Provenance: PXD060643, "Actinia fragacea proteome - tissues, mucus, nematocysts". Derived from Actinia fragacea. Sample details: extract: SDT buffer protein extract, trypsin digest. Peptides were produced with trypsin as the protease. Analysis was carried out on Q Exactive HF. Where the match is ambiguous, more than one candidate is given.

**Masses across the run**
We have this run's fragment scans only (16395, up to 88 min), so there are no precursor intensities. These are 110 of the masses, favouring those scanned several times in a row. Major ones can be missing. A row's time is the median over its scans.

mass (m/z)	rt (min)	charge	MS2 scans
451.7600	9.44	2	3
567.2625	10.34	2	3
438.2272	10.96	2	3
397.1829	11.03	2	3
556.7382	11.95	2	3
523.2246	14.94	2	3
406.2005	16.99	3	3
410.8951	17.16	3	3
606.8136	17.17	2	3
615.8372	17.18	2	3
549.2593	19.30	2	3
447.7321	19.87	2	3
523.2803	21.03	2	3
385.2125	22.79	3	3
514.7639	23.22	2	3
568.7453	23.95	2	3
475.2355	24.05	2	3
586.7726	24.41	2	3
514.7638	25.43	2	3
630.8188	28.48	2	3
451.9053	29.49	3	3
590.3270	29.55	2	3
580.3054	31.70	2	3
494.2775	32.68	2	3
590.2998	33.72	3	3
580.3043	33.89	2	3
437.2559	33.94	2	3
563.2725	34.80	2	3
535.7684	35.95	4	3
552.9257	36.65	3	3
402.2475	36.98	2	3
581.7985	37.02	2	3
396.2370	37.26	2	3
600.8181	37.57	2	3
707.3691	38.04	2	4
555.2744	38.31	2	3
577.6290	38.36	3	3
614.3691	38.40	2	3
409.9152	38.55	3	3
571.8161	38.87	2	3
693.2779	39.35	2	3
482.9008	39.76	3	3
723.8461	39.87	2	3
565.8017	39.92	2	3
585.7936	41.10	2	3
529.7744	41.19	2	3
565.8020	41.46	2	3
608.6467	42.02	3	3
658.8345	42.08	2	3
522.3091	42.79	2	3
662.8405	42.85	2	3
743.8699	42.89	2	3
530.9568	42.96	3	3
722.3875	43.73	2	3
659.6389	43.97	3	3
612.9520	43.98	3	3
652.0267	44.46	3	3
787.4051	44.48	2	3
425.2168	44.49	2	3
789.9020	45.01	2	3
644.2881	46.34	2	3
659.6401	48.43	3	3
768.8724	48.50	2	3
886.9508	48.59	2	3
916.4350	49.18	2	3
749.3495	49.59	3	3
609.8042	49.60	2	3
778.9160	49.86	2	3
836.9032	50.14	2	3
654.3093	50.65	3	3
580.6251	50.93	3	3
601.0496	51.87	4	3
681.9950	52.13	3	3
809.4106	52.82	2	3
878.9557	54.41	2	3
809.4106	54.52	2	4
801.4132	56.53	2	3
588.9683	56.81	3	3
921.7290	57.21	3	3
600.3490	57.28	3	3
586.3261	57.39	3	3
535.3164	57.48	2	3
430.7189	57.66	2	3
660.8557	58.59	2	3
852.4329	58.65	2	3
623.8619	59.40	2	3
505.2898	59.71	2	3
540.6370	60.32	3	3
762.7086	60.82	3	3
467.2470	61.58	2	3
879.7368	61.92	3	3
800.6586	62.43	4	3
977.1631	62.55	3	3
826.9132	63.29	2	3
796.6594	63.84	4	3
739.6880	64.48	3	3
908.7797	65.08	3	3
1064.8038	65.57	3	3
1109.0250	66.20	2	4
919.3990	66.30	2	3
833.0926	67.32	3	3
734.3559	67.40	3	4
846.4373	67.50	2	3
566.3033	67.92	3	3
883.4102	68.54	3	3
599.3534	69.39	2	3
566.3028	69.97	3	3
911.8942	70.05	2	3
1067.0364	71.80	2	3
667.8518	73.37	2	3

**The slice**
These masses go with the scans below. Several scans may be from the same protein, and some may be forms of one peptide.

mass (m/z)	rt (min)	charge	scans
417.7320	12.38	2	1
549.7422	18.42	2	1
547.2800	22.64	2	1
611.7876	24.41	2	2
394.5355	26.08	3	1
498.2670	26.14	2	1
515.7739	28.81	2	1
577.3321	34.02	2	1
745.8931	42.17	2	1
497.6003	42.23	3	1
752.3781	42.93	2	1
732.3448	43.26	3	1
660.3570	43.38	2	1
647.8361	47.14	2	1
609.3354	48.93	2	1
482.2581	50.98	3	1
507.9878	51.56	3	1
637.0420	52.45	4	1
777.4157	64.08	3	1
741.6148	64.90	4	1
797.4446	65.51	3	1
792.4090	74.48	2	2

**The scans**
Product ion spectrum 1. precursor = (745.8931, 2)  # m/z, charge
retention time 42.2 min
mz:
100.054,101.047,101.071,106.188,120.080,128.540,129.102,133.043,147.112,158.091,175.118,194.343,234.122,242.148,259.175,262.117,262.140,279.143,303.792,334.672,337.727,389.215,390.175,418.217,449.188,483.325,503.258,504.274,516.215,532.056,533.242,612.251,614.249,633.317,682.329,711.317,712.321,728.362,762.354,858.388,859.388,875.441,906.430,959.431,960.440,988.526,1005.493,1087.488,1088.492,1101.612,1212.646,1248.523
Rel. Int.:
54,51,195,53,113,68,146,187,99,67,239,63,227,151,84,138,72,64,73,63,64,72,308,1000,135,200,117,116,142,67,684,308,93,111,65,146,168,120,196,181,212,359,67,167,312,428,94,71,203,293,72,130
Explained peaks: y1 +K at 147.112, y2 +D at 262.140, y5 +GGK at 504.274, y6 +E at 633.317, y7 +E at 762.354, y8 +I at 875.441, y9 +L at 988.526, y10 +L at 1101.612, b2 +NF at 262.117, b3 +Q at 390.175, b4 +L at 503.258, y1-H2O at 129.102, y11-NH3 at 1212.646, a2 at 234.122, FQL internal at 389.215, imm(Q) at 101.071, imm(F) at 120.080
Top hit: NFQLLIEEGGKDK (99%)
Protein: Major antigen-like (LOC116302482, A0A6P8ILJ0, Actinia tenebrosa)

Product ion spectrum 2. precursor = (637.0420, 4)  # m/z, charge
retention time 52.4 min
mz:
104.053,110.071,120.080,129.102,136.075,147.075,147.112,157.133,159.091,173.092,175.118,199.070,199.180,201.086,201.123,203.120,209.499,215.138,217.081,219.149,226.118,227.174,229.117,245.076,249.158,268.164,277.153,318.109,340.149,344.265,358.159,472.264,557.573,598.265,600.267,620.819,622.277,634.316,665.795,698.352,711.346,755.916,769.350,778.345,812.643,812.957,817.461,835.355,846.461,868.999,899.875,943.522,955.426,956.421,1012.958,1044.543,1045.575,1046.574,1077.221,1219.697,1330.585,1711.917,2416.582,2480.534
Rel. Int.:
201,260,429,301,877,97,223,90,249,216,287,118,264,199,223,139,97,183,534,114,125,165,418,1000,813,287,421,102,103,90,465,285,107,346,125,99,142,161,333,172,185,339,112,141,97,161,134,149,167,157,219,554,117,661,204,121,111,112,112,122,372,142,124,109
Explained peaks: y1 +R at 175.118, y5 at 598.265, y6 +I at 711.346, y11 at 1330.585, y11^2+ at 665.795, y14^2+ +DSH at 835.355, y15^2+ +E at 899.875, y16^2+ +L at 956.421, y17^2+ +I at 1012.958, b2 +DE at 245.076, b3 +L at 358.159, b3-H2O at 340.149, a2 at 217.081, IL-CO internal at 199.180, PQ internal at 226.118, IL internal at 227.174, LY-CO internal at 249.158, LY internal at 277.153, imm(H) at 110.071, imm(F) at 120.080, imm(Y) at 136.075
Top hit: DELYILEDSHPQC[Carbamidomethyl]SFIGHNDR (99%)
Protein: Fascin (LOC116297236, A0A6P8I187, Actinia tenebrosa)

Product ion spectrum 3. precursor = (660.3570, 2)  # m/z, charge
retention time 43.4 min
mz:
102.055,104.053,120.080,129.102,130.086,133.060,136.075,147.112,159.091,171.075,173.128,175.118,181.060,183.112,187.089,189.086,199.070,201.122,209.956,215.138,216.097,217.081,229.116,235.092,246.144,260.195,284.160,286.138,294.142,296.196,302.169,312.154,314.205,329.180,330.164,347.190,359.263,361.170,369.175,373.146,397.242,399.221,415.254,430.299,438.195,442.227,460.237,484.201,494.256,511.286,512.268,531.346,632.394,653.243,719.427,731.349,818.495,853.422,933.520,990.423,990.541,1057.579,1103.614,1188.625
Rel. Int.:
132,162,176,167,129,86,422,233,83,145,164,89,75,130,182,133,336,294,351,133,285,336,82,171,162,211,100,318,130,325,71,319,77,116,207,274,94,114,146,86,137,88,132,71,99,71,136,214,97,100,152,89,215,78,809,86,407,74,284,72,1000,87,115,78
Explained peaks: y1 +K at 147.112, y2 +L at 260.195, y3 +V at 359.263, y4 +A at 430.299, y5 +T at 531.346, y6 +T at 632.394, y7 +S at 719.427, y8 +V at 818.495, y9 +D at 933.520, y10 +G at 990.541, y11 +L at 1103.614, b2 +ES at 217.081, b3 +L at 330.164, y1-H2O at 129.102, y1-NH3 at 130.086, b2-H2O at 199.070, b3-H2O at 312.154, b4-H2O at 369.175, b5-H2O at 484.201, a1 at 102.055, a2 at 189.086, a3 at 302.169, SL-CO internal at 173.128, SL-H2O internal at 183.112, SL internal at 201.122, LGD internal at 286.138, STTA internal at 361.170
Top hit: ESLGDVSTTAVLK (99%)
Protein: High mobility group protein B1-like (LOC116304372, A0A6P8IS26, Actinia tenebrosa)

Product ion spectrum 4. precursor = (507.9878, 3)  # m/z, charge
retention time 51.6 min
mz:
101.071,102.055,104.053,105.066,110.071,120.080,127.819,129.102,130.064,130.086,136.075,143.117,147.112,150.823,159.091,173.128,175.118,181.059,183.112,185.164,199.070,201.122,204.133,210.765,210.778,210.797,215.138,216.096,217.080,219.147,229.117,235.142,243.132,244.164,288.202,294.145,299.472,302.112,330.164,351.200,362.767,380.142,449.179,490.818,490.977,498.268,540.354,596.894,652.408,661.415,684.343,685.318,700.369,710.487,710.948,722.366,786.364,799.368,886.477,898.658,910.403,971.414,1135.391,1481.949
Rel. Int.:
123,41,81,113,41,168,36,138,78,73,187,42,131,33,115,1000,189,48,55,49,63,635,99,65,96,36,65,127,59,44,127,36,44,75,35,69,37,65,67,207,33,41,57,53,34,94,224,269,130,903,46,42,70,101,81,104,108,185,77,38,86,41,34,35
Explained peaks: y1 +R at 175.118, y2 +L at 288.202, y6 at 710.487, y8^2+ +NR at 490.818, y9^2+ +V at 540.354, y10^2+ +L at 596.894, y11^2+ +E at 661.415, y12^2+ +V at 710.948, b2 +TV at 201.122, b3 +E at 330.164, y11-H2O^2+ at 652.408, b2-H2O at 183.112, a2 at 173.128, EL-CO internal at 215.138, VE internal at 229.117, EL internal at 243.132, imm(E) at 102.055
Top hit: TVELVNRPLLVLR (99%)
Protein: Fascin (LOC116297236, A0A6P8I187, Actinia tenebrosa)

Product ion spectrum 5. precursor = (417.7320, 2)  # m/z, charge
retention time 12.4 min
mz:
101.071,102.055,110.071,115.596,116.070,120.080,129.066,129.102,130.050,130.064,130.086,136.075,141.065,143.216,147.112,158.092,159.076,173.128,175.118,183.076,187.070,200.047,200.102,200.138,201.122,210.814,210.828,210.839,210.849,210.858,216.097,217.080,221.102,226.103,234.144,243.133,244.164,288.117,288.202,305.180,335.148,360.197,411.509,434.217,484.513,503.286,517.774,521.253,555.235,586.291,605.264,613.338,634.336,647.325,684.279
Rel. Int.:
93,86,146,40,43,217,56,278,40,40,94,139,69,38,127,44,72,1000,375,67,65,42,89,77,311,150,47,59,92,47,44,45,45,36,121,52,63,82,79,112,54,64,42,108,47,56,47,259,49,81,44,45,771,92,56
Explained peaks: y1 +K at 147.112, y2 +S at 234.144, y3 +A at 305.180, y4 +E at 434.217, y5 +S at 521.253, y6 +I at 634.336, b2 +TV at 201.122, y1-H2O at 129.102, y1-NH3 at 130.086, a2 at 173.128, AS-H2O internal at 141.065, AS internal at 159.076, SE internal at 217.080, SEA internal at 288.117, imm(E) at 102.055
Top hit: TVISEASK (99%)
Protein: Persulfide dioxygenase ETHE1, mitochondrial (LOC116292690, A0A6P8HJ79, Actinia tenebrosa)

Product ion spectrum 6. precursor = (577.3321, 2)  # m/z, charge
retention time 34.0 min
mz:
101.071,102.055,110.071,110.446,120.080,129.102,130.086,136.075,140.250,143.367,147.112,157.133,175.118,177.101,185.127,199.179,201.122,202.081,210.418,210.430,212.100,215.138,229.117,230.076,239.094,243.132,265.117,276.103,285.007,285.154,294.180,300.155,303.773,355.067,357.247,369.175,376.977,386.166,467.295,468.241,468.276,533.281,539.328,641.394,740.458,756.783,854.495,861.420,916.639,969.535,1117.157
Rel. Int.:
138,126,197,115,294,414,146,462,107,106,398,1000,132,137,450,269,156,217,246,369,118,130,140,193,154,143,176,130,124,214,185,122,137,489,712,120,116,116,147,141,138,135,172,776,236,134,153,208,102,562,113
Explained peaks: y1 +K at 147.112, y3 +PL at 357.247, y6 +GVQ at 641.394, y7 +V at 740.458, y8 +N at 854.495, y9 +D at 969.535, b2 +AI at 185.127, b3 +D at 300.155, y1-H2O at 129.102, y1-NH3 at 130.086, y4-H2O at 467.295, y4-NH3 at 468.276, a2 at 157.133, GVQ internal at 285.154, DNVG internal at 386.166, imm(Q) at 101.071
Top hit: AIDNVGVQPLK (99%)
Protein: a variant or close relative of Endothelin-converting enzyme homolog (LOC116300266, A0A6P8IC11, Actinia tenebrosa)

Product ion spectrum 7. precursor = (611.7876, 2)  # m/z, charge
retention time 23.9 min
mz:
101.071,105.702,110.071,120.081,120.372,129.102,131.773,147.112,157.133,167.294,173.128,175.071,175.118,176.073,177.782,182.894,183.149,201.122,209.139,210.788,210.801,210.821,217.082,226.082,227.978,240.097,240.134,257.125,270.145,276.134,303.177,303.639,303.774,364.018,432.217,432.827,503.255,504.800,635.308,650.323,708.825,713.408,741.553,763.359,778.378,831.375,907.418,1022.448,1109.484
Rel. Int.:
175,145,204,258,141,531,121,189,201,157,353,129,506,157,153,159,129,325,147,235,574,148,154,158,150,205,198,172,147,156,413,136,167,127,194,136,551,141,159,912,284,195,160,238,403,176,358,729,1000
Explained peaks: y1 +R at 175.118, y2 +Q at 303.177, y3 +E at 432.217, y4 +A at 503.255, y5 +F at 650.323, y6 +Q at 778.378, y7 +E at 907.418, y8 +D at 1022.448, y9 +S at 1109.484, b2 +IS at 201.122, a2 at 173.128, QF internal at 276.134, imm(Q) at 101.071, imm(F) at 120.081
Top hit: ISDEQFAEQR (99%)
Protein: Uncharacterized protein LOC116308077 (LOC116308077, A0A6P8J941, Actinia tenebrosa)

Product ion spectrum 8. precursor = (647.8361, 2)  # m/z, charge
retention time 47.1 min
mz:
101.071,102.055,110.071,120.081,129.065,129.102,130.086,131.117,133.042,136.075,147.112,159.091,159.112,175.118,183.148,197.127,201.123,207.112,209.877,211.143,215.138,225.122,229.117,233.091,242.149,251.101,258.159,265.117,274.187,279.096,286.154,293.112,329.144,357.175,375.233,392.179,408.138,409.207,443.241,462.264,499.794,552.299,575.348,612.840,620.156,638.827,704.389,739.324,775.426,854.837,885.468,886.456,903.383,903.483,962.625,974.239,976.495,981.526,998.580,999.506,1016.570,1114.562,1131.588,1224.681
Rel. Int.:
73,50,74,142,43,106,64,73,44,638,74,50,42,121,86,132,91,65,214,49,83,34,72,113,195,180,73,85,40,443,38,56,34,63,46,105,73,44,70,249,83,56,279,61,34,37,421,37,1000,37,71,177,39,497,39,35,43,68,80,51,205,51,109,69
Explained peaks: y1 +R at 175.118, y2 +V at 274.187, y3 +T at 375.233, y4 +S at 462.264, y5 +I at 575.348, y6 +E at 704.389, y7 +A at 775.426, y8 +Q at 903.483, y9 +L at 1016.570, y10 +D at 1131.588, b2 +YD at 279.096, b3 +L at 392.179, y8-H2O at 885.468, y8-NH3 at 886.456, y8-H2O^2+ at 443.241, y10-NH3 at 1114.562, a2 at 251.101, precursor-H2O^2+ at 638.827, IS internal at 201.123, DL internal at 229.117, LQ internal at 242.149, QAE internal at 329.144, DLQ internal at 357.175, imm(Q) at 101.071, imm(E) at 102.055, imm(Y) at 136.075
Top hit: YDLQAEISTVR (99%)
Protein: Major antigen-like (LOC116302482, A0A6P8ILJ0, Actinia tenebrosa)

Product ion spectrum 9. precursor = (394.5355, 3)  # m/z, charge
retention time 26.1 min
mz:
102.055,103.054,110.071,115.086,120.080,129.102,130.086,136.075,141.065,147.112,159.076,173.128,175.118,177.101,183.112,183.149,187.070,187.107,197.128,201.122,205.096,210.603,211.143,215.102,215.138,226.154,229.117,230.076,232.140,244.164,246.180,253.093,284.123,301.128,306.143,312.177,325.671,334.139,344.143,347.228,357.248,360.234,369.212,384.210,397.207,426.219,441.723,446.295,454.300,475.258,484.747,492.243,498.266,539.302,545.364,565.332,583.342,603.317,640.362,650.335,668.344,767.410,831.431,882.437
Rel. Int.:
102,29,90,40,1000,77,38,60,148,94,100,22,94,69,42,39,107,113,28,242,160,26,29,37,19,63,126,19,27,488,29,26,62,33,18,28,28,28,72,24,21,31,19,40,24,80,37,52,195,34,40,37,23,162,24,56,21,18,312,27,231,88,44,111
Explained peaks: y1 +R at 175.118, y2 +H at 312.177, y3 +N at 426.219, y4 +L at 539.302, y5 +E at 668.344, y6 +V at 767.410, y6^2+ at 384.210, y7 +D at 882.437, y7^2+ at 441.723, y8^2+ +L at 498.266, b2 +AD at 187.070, y5-H2O at 650.335, y5-H2O^2+ at 325.671, a2 at 159.076, DLD internal at 344.143, imm(E) at 102.055, imm(H) at 110.071
Top hit: ADLDVELNHR (99%)
Protein: Major antigen-like (LOC116302482, A0A6P8ILJ0, Actinia tenebrosa)

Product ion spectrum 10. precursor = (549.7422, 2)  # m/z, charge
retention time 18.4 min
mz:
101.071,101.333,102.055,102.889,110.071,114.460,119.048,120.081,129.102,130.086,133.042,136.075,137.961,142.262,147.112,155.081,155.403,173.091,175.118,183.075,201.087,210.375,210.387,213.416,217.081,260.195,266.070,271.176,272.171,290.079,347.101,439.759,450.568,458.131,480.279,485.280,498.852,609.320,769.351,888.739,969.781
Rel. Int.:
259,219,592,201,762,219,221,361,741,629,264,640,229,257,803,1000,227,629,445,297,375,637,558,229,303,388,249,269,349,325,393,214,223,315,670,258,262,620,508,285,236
Explained peaks: y1 +K at 147.112, y2 +I at 260.195, y4 +GY at 480.279, y5 +E at 609.320, y6 +C[Carbamidomethyl] at 769.351, b2 +EA at 201.087, y1-H2O at 129.102, y1-NH3 at 130.086, b2-H2O at 183.075, a1 at 102.055, a2 at 173.091, C[Carbamidomethyl]EG internal at 347.101, imm(C(cam)) at 133.042, imm(Y) at 136.075
Top hit: EAEC[Carbamidomethyl]EGYIK (99%)
Protein: Major antigen-like (LOC116302482, A0A6P8ILJ0, Actinia tenebrosa)

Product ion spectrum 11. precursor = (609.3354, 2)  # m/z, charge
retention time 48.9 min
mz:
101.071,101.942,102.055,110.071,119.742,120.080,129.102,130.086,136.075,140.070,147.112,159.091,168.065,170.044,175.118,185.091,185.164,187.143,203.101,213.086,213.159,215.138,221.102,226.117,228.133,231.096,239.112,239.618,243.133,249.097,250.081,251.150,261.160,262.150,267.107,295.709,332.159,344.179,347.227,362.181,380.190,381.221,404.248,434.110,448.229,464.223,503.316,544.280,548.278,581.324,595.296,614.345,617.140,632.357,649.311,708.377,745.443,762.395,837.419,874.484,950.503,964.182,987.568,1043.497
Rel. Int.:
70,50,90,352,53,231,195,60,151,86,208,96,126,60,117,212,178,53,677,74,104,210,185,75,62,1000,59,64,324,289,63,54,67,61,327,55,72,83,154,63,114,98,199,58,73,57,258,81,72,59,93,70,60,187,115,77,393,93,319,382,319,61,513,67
Explained peaks: y1 +K at 147.112, y3 +SL at 347.227, y4 +G at 404.248, y5 +V at 503.316, y6 +E at 632.357, y7 +I at 745.443, y8 +E at 874.484, y9 +L at 987.568, b2 +TE at 231.096, b3 +L at 344.179, y1-H2O at 129.102, y1-NH3 at 130.086, y6-H2O at 614.345, b2-H2O at 213.086, a2 at 203.101, EL-CO internal at 215.138, EL internal at 243.133, imm(E) at 102.055
Top hit: TELEIEVGSLK (99%)
Protein: Major antigen-like (LOC116302482, A0A6P8ILJ0, Actinia tenebrosa)

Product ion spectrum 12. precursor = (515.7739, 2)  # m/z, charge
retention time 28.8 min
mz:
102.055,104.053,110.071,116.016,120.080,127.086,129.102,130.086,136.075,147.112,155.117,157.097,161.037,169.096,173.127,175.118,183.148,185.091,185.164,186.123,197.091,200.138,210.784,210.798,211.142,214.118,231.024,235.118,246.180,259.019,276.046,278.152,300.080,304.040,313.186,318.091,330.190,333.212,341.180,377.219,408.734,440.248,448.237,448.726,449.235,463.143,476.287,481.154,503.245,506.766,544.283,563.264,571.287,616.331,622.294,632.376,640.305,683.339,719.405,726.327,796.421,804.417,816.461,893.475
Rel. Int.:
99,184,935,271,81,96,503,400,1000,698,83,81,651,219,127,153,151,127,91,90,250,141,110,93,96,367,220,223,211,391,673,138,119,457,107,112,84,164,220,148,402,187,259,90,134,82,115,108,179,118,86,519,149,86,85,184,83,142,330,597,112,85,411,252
Explained peaks: y1 +K at 147.112, y2 +M at 278.152, y5 +YEI at 683.339, y6 +L at 796.421, y7 +P at 893.475, b2 +HP at 235.118, b5 +LYE at 640.305, y1-H2O at 129.102, y1-NH3 at 130.086, y4-NH3 at 503.245, b3-H2O at 330.190, b5-H2O at 622.294, precursor-H2O^2+ at 506.766, PLYEI internal at 616.331, imm(E) at 102.055, imm(M) at 104.053, imm(H) at 110.071, imm(Y) at 136.075
Top hit: HPLYEIMK (99%)
Protein: Uncharacterized protein LOC116308077 (LOC116308077, A0A6P8J941, Actinia tenebrosa)

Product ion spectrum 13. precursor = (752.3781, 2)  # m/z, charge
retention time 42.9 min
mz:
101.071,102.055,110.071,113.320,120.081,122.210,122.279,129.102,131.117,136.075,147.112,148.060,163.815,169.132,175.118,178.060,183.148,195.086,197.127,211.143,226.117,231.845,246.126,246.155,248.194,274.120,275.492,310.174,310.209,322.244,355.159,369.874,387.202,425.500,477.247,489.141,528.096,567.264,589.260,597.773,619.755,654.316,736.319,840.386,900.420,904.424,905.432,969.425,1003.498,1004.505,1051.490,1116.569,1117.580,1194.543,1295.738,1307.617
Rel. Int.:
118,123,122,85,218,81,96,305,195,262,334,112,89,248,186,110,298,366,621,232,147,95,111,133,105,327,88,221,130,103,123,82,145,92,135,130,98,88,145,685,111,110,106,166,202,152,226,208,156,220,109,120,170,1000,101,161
Explained peaks: y1 +K at 147.112, y2 +Y at 310.174, y6 at 840.386, y7 +E at 969.425, y9 +PQ at 1194.543, y9^2+ at 597.773, y10 +L at 1307.617, y10^2+ at 654.316, b2 +VP at 197.127, b3 +L at 310.209, y1-H2O at 129.102, y9-NH3^2+ at 589.260, a2 at 169.132, PL-CO internal at 183.148, PL internal at 211.143, PQ internal at 226.117, C[Carbamidomethyl]L-CO internal at 246.126, C[Carbamidomethyl]L internal at 274.120, PQE internal at 355.159, imm(Q) at 101.071, imm(E) at 102.055, imm(Y) at 136.075
Top hit: VPLPQEC[Carbamidomethyl]LQEYK (99%)
Protein: Uncharacterized protein LOC116289893 (LOC116289893, A0A6P8HC41, Actinia tenebrosa)

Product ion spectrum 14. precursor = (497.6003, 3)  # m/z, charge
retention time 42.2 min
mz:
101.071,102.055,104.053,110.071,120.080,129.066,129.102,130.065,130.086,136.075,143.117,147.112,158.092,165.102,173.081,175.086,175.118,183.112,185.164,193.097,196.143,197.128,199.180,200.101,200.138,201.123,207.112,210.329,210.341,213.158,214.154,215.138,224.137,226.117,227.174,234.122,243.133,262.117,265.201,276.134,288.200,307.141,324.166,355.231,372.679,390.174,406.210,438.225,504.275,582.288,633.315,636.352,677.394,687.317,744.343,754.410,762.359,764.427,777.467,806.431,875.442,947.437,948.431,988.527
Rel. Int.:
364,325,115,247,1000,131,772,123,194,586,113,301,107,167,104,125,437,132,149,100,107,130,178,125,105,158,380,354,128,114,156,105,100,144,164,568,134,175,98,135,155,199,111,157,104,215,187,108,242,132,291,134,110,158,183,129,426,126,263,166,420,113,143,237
Same neutral mass as scan 1, in a different charge state and at about the same time. Recurring here: that scan's b2, b3, y1, y5, y6, y7, y8 and y9.
Explained peaks: y1 +K at 147.112, y5 at 504.275, y6 +E at 633.315, y7 +E at 762.359, y8 +I at 875.442, y8^2+ at 438.225, y9 +L at 988.527, b2 +NF at 262.117, b3 +Q at 390.174, y1-H2O at 129.102, y1-NH3 at 130.086, y7-H2O at 744.343, y7-H2O^2+ at 372.679, a2 at 234.122, QLL internal at 355.231, imm(Q) at 101.071, imm(E) at 102.055, imm(F) at 120.080
Top hit: NFQLLIEEGGKDK (99%)
Protein: Major antigen-like (LOC116302482, A0A6P8ILJ0, Actinia tenebrosa)

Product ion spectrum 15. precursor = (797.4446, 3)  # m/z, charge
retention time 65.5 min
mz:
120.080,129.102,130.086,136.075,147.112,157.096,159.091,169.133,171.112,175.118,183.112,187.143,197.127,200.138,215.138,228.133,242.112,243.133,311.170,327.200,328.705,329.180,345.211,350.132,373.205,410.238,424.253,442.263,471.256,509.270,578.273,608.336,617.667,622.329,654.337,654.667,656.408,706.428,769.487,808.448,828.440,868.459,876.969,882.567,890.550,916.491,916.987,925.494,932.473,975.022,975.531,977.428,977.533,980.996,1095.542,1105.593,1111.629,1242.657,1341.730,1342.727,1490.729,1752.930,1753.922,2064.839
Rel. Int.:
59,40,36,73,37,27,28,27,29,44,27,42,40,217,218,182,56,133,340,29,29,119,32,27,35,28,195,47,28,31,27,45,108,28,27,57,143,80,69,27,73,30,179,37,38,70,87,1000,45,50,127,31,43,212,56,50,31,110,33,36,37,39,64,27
Explained peaks: y1 +R at 175.118, y8 at 977.533, y9 +Q at 1105.593, y10 +H at 1242.657, y11 +V at 1341.730, y15^2+ at 828.440, y16 +P at 1752.930, y16^2+ at 876.969, y17^2+ +P at 925.494, y18^2+ +V at 975.022, b2 +NL at 228.133, b3 +T at 329.180, b4 +I at 442.263, y16-NH3^2+ at 868.459, y17-H2O^2+ at 916.491, y17-NH3^2+ at 916.987, b3-H2O at 311.170, b4-H2O at 424.253, a2 at 200.138, VP-CO internal at 169.133, GI internal at 171.112, LT-CO internal at 187.143, VP internal at 197.127, LT internal at 215.138, PGS internal at 242.112, LE internal at 243.133, VNL internal at 327.200, PPGSGI internal at 509.270, imm(Y) at 136.075, y11 iso1 at 1342.727, y16 iso1 at 1753.922
Top hit: NLTIVPPGSGIVHQVNLEYLAR (99%)
Protein: Cytoplasmic aconitate hydratase (LOC116308622, A0A6P8J4I9, Actinia tenebrosa)

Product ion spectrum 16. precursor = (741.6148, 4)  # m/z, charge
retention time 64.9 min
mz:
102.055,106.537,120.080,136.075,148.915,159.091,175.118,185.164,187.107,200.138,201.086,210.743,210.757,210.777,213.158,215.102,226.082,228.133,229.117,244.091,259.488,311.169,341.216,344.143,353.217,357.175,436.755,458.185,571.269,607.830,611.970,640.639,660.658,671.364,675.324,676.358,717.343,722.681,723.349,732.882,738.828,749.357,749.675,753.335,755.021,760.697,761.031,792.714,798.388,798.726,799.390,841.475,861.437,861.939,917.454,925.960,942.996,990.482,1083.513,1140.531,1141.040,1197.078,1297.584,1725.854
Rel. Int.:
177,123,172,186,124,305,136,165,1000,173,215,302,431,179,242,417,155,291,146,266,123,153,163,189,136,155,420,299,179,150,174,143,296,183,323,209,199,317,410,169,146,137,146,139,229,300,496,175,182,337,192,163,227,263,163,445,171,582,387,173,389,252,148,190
Explained peaks: y1 +R at 175.118, y7^2+ at 436.755, y10^2+ +NVE at 607.830, y11^2+ +H at 676.358, y14^2+ +NQQ at 861.437, y15^2+ +E at 925.960, y16^2+ +E at 990.482, y16^3+ at 660.658, y17^2+ +W at 1083.513, y17^3+ at 722.681, y18^2+ +N at 1140.531, y18^3+ at 760.697, y19^2+ +L at 1197.078, b2 +DV at 215.102, b3 +E at 344.143, b4 +N at 458.185, b5 +I at 571.269, b7 +LN at 798.388, y15-NH3^2+ at 917.454, a2 at 187.107, NI-CO internal at 200.138, EN-H2O internal at 226.082, NI internal at 228.133, VE internal at 229.117, EN internal at 244.091, NIL internal at 341.216, ENI internal at 357.175, imm(E) at 102.055, imm(F) at 120.080, imm(W) at 159.091, y18^3+ iso1 at 761.031, y14^2+ iso1 at 861.939, y18^2+ iso1 at 1141.040
Top hit: DVENILNWEENQQHNVEIPFRPSR (99%)
Protein: Cytoplasmic aconitate hydratase (LOC116308622, A0A6P8J4I9, Actinia tenebrosa)

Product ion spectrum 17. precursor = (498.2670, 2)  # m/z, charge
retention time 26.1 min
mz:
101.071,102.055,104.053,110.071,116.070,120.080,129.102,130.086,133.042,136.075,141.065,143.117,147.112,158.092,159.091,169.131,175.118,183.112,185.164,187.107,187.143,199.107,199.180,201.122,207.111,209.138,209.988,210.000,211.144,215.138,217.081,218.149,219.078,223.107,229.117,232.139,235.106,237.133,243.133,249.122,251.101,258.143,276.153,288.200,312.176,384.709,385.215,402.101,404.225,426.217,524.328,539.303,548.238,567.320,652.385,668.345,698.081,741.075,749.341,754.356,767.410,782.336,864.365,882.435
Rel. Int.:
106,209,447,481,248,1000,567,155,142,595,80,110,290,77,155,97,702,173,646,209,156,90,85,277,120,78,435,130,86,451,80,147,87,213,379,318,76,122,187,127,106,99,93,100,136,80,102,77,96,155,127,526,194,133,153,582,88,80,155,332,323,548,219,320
Against scan 9, the neutral mass is about 186.07 Da lighter. The peaks in common include scan 9's y1, y2, y3, y4, y5, y6 and y7.
Explained peaks: y1 +R at 175.118, y2 +H at 312.176, y3 +N at 426.217, y4 +L at 539.303, y5 +E at 668.345, y6 +V at 767.410, y7 +D at 882.435, b2 +LD at 229.117, y1-NH3 at 158.092, a2 at 201.122, imm(E) at 102.055, imm(H) at 110.071
Top hit: LDVELNHR (99%)
Protein: Major antigen-like (LOC116302482, A0A6P8ILJ0, Actinia tenebrosa)

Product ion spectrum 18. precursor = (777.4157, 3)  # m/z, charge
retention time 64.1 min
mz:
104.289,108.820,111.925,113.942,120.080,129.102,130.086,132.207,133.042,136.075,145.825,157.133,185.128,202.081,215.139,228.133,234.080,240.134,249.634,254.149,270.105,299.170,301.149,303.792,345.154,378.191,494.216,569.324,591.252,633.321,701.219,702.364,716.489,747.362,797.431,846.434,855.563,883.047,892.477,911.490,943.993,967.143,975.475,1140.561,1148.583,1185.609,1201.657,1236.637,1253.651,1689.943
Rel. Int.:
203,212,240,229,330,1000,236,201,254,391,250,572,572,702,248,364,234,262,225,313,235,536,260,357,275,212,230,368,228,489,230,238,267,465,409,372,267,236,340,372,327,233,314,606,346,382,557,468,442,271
Explained peaks: y5 at 633.321, y6 +N at 747.362, y7 +V at 846.434, y8 +E at 975.475, y10 +PL at 1185.609, y15^2+ at 892.477, b2 +LA at 185.128, b3 +N at 299.170, y1-H2O at 129.102, y1-NH3 at 130.086, y5-CH4SO at 569.324, y11-CH4SO at 1236.637, a2 at 157.133, imm(F) at 120.080
Top hit: LANFTILEKDPLEVNPM[Oxidation]EIK (90%)
Protein: Uncharacterized protein LOC116301762 (LOC116301762, A0A6P8IJX0, Actinia tenebrosa)

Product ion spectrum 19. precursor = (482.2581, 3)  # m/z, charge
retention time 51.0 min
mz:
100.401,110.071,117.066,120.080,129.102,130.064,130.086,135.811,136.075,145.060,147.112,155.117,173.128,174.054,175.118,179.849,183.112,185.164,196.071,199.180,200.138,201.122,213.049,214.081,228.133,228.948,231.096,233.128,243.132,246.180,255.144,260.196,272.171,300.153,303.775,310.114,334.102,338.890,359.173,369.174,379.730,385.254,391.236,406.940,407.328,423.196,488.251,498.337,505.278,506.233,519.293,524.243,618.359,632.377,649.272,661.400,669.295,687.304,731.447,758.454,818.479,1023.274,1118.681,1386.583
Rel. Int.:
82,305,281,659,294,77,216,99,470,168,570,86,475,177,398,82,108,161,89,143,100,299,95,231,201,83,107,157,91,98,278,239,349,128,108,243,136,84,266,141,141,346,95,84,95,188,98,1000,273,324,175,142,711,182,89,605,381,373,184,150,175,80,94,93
Explained peaks: y1 +R at 175.118, y2 +P at 272.171, y3 +L at 385.254, y4 +L at 498.337, y5 +Y at 661.400, y6 +P at 758.454, y6^2+ at 379.730, b3 +DGH at 310.114, b4 +L at 423.196, b5 +T at 524.243, b6 +Y at 687.304, y2-NH3 at 255.144, b5-H2O at 506.233, b6-H2O at 669.295, a2 at 145.060, imm(H) at 110.071, imm(Y) at 136.075
Top hit: DGHLTYPYLLPR (99%)
Protein: Uncharacterized protein LOC116308077 (LOC116308077, A0A6P8J941, Actinia tenebrosa)

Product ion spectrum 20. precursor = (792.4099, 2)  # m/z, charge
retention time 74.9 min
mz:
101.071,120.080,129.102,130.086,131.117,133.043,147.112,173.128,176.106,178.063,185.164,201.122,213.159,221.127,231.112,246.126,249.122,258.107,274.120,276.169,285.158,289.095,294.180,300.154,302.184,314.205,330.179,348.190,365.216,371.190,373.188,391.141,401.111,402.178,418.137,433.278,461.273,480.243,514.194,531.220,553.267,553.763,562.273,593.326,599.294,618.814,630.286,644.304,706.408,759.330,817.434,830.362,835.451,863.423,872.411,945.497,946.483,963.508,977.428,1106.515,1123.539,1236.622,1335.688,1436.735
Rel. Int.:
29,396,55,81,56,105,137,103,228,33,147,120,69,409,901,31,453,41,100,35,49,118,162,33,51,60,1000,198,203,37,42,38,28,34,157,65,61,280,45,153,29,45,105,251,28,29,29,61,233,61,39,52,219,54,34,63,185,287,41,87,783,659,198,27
Explained peaks: y1 +K at 147.112, y2 +F at 294.180, y3 +A at 365.216, y4 +D at 480.243, y5 +L at 593.326, y6 +L at 706.408, y7 +E at 835.451, y8 +Q at 963.508, y9 +C[Carbamidomethyl] at 1123.539, y9^2+ at 562.273, y10 +L at 1236.622, y10^2+ at 618.814, y11 +V at 1335.688, y12 +T at 1436.735, b2 +FT at 249.122, b3 +V at 348.190, b4 +L at 461.273, y1-H2O at 129.102, y1-NH3 at 130.086, y2-H2O at 276.169, y7-H2O at 817.434, y8-H2O at 945.497, y8-NH3 at 946.483, y9-NH3 at 1106.515, y9-H2O^2+ at 553.267, y9-NH3^2+ at 553.763, b2-H2O at 231.112, b3-H2O at 330.179, a2 at 221.127, a4 at 433.278, TV-CO internal at 173.128, VL-CO internal at 185.164, TV internal at 201.122, VL internal at 213.159, LC[Carbamidomethyl]-CO internal at 246.126, QE internal at 258.107, LC[Carbamidomethyl] internal at 274.120, C[Carbamidomethyl]Q internal at 289.095, LDA internal at 300.154, TVL internal at 314.205, QEL internal at 371.190, VLC[Carbamidomethyl] internal at 373.188, LC[Carbamidomethyl]Q internal at 402.178, C[Carbamidomethyl]QE internal at 418.137, LC[Carbamidomethyl]QE internal at 531.220, imm(Q) at 101.071, imm(F) at 120.080, imm(C(cam)) at 133.043
Top hit: FTVLC[Carbamidomethyl]QELLDAFK (99%)
Protein: Acidic mammalian chitinase-like (LOC116307680, A0A6P8J1N3, Actinia tenebrosa)

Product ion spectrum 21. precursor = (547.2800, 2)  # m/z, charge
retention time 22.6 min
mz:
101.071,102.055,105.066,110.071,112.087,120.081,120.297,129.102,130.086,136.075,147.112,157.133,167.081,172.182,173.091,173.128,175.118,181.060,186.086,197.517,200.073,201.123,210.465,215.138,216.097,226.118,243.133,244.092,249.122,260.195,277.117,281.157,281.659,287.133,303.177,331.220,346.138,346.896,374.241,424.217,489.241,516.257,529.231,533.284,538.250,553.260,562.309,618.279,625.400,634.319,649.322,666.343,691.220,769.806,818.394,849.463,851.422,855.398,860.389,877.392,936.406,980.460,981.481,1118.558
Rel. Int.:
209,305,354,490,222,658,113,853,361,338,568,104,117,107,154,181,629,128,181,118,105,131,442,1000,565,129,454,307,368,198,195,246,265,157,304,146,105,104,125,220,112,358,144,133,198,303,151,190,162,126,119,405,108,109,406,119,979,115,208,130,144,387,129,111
Explained peaks: y1 +K at 147.112, y3 +NY at 424.217, y4 +E at 553.260, y5 +I at 666.343, y7 +GQ at 851.422, y8 +E at 980.460, b2 +LE at 243.133, y1-H2O at 129.102, y1-NH3 at 130.086, y5-NH3 at 649.322, a2 at 215.138, imm(Q) at 101.071, imm(E) at 102.055, imm(Y) at 136.075
Top hit: LEGQIENYK (99%)
Protein: Major antigen-like (LOC116302482, A0A6P8ILJ0, Actinia tenebrosa)

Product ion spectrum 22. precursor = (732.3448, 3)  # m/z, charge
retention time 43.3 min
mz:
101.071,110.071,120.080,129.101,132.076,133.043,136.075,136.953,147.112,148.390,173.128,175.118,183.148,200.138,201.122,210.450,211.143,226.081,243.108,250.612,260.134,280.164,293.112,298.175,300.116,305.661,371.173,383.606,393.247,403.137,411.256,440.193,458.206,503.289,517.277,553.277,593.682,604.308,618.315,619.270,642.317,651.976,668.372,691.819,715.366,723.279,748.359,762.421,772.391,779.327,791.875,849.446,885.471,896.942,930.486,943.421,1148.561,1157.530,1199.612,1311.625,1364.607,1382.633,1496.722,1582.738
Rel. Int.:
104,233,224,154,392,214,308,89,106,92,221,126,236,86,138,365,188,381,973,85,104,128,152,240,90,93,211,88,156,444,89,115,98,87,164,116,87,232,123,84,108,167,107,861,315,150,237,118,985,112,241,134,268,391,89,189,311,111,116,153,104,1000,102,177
Explained peaks: y1 +K at 147.112, y4 +PC[Carbamidomethyl]L at 517.277, y5 +S at 604.308, y8 +SHD at 943.421, y10 +DV at 1157.530, y12 +PQ at 1382.633, y12^2+ at 691.819, y13^2+ +L at 748.359, y14 +S at 1582.738, y14^2+ at 791.875, y16^2+ +PI at 896.942, b2 +NQ at 243.108, b3 +C[Carbamidomethyl] at 403.137, y1-H2O at 129.101, y12-H2O at 1364.607, b2-NH3 at 226.081, IS-CO internal at 173.128, PI-CO internal at 183.148, IS internal at 201.122, PI internal at 211.143, PIS-H2O internal at 280.164, PIS internal at 298.175, DSP internal at 300.116, C[Carbamidomethyl]PI internal at 371.173, PISL internal at 411.256, C[Carbamidomethyl]PIS internal at 458.206, imm(Q) at 101.071, imm(H) at 110.071, imm(C(cam)) at 133.043
Top hit: NQC[Carbamidomethyl]PISLPQDVSHDSPC[Carbamidomethyl]LK (99%)
Protein: Uncharacterized protein LOC116308077 (LOC116308077, A0A6P8J941, Actinia tenebrosa)

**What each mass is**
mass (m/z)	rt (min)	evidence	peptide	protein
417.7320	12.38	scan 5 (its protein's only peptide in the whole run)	TVISEASK	Persulfide dioxygenase ETHE1, mitochondrial (A0A6P8HJ79) (rests on one peptide)
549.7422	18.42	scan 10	EAEC[Carbamidomethyl]EGYIK	Major antigen-like (A0A6P8ILJ0)
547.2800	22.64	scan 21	LEGQIENYK	Major antigen-like (A0A6P8ILJ0)
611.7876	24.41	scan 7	ISDEQFAEQR	Uncharacterized protein LOC116308077 (A0A6P8J941)
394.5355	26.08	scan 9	ADLDVELNHR	Major antigen-like (A0A6P8ILJ0)
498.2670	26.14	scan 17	LDVELNHR	Major antigen-like (A0A6P8ILJ0)
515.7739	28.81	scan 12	HPLYEIMK	Uncharacterized protein LOC116308077 (A0A6P8J941)
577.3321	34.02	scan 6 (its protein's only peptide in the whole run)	AIDNVGVQPLK	a variant or close relative of Endothelin-converting enzyme homolog (A0A6P8IC11) (rests on one peptide)
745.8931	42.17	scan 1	NFQLLIEEGGKDK	Major antigen-like (A0A6P8ILJ0)
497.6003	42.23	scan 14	NFQLLIEEGGKDK	Major antigen-like (A0A6P8ILJ0)
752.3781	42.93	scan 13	VPLPQEC[Carbamidomethyl]LQEYK	Uncharacterized protein LOC116289893 (A0A6P8HC41)
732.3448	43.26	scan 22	NQC[Carbamidomethyl]PISLPQDVSHDSPC[Carbamidomethyl]LK	Uncharacterized protein LOC116308077 (A0A6P8J941)
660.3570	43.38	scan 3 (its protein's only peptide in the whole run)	ESLGDVSTTAVLK	High mobility group protein B1-like (A0A6P8IS26) (rests on one peptide)
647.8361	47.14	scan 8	YDLQAEISTVR	Major antigen-like (A0A6P8ILJ0)
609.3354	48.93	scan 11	TELEIEVGSLK	Major antigen-like (A0A6P8ILJ0)
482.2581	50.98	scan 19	DGHLTYPYLLPR	Uncharacterized protein LOC116308077 (A0A6P8J941)
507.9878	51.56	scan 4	TVELVNRPLLVLR	Fascin (A0A6P8I187)
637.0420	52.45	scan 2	DELYILEDSHPQC[Carbamidomethyl]SFIGHNDR	Fascin (A0A6P8I187)
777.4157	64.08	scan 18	LANFTILEKDPLEVNPM[Oxidation]EIK	Uncharacterized protein LOC116301762 (A0A6P8IJX0)
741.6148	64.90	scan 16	DVENILNWEENQQHNVEIPFRPSR	Cytoplasmic aconitate hydratase (A0A6P8J4I9)
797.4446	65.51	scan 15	NLTIVPPGSGIVHQVNLEYLAR	Cytoplasmic aconitate hydratase (A0A6P8J4I9)
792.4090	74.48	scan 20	FTVLC[Carbamidomethyl]QELLDAFK	Acidic mammalian chitinase-like (A0A6P8J1N3)

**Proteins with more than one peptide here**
- Scans 1, 8, 9, 10, 11, 14, 17 and 21: 7 peptides of Major antigen-like (LOC116302482, A0A6P8ILJ0, Actinia tenebrosa). These scans cover residues 2783-2795, 2884-2894, 3207-3215, 3225-3235, 3330-3339 and 3346-3354 of its 3603 residues.
- Scans 2 and 4: 2 peptides of Fascin (LOC116297236, A0A6P8I187, Actinia tenebrosa). These scans cover residues 236-256 and 361-373 of its 479 residues.
- Scans 7, 12, 19 and 22: 4 peptides of Uncharacterized protein LOC116308077 (LOC116308077, A0A6P8J941, Actinia tenebrosa). These scans cover residues 351-358, 673-691, 807-816 and 1255-1266 of its 1274 residues.
- Scans 15 and 16: 2 peptides of Cytoplasmic aconitate hydratase (LOC116308622, A0A6P8J4I9, Actinia tenebrosa). These scans cover residues 62-85 and 197-218 of its 813 residues.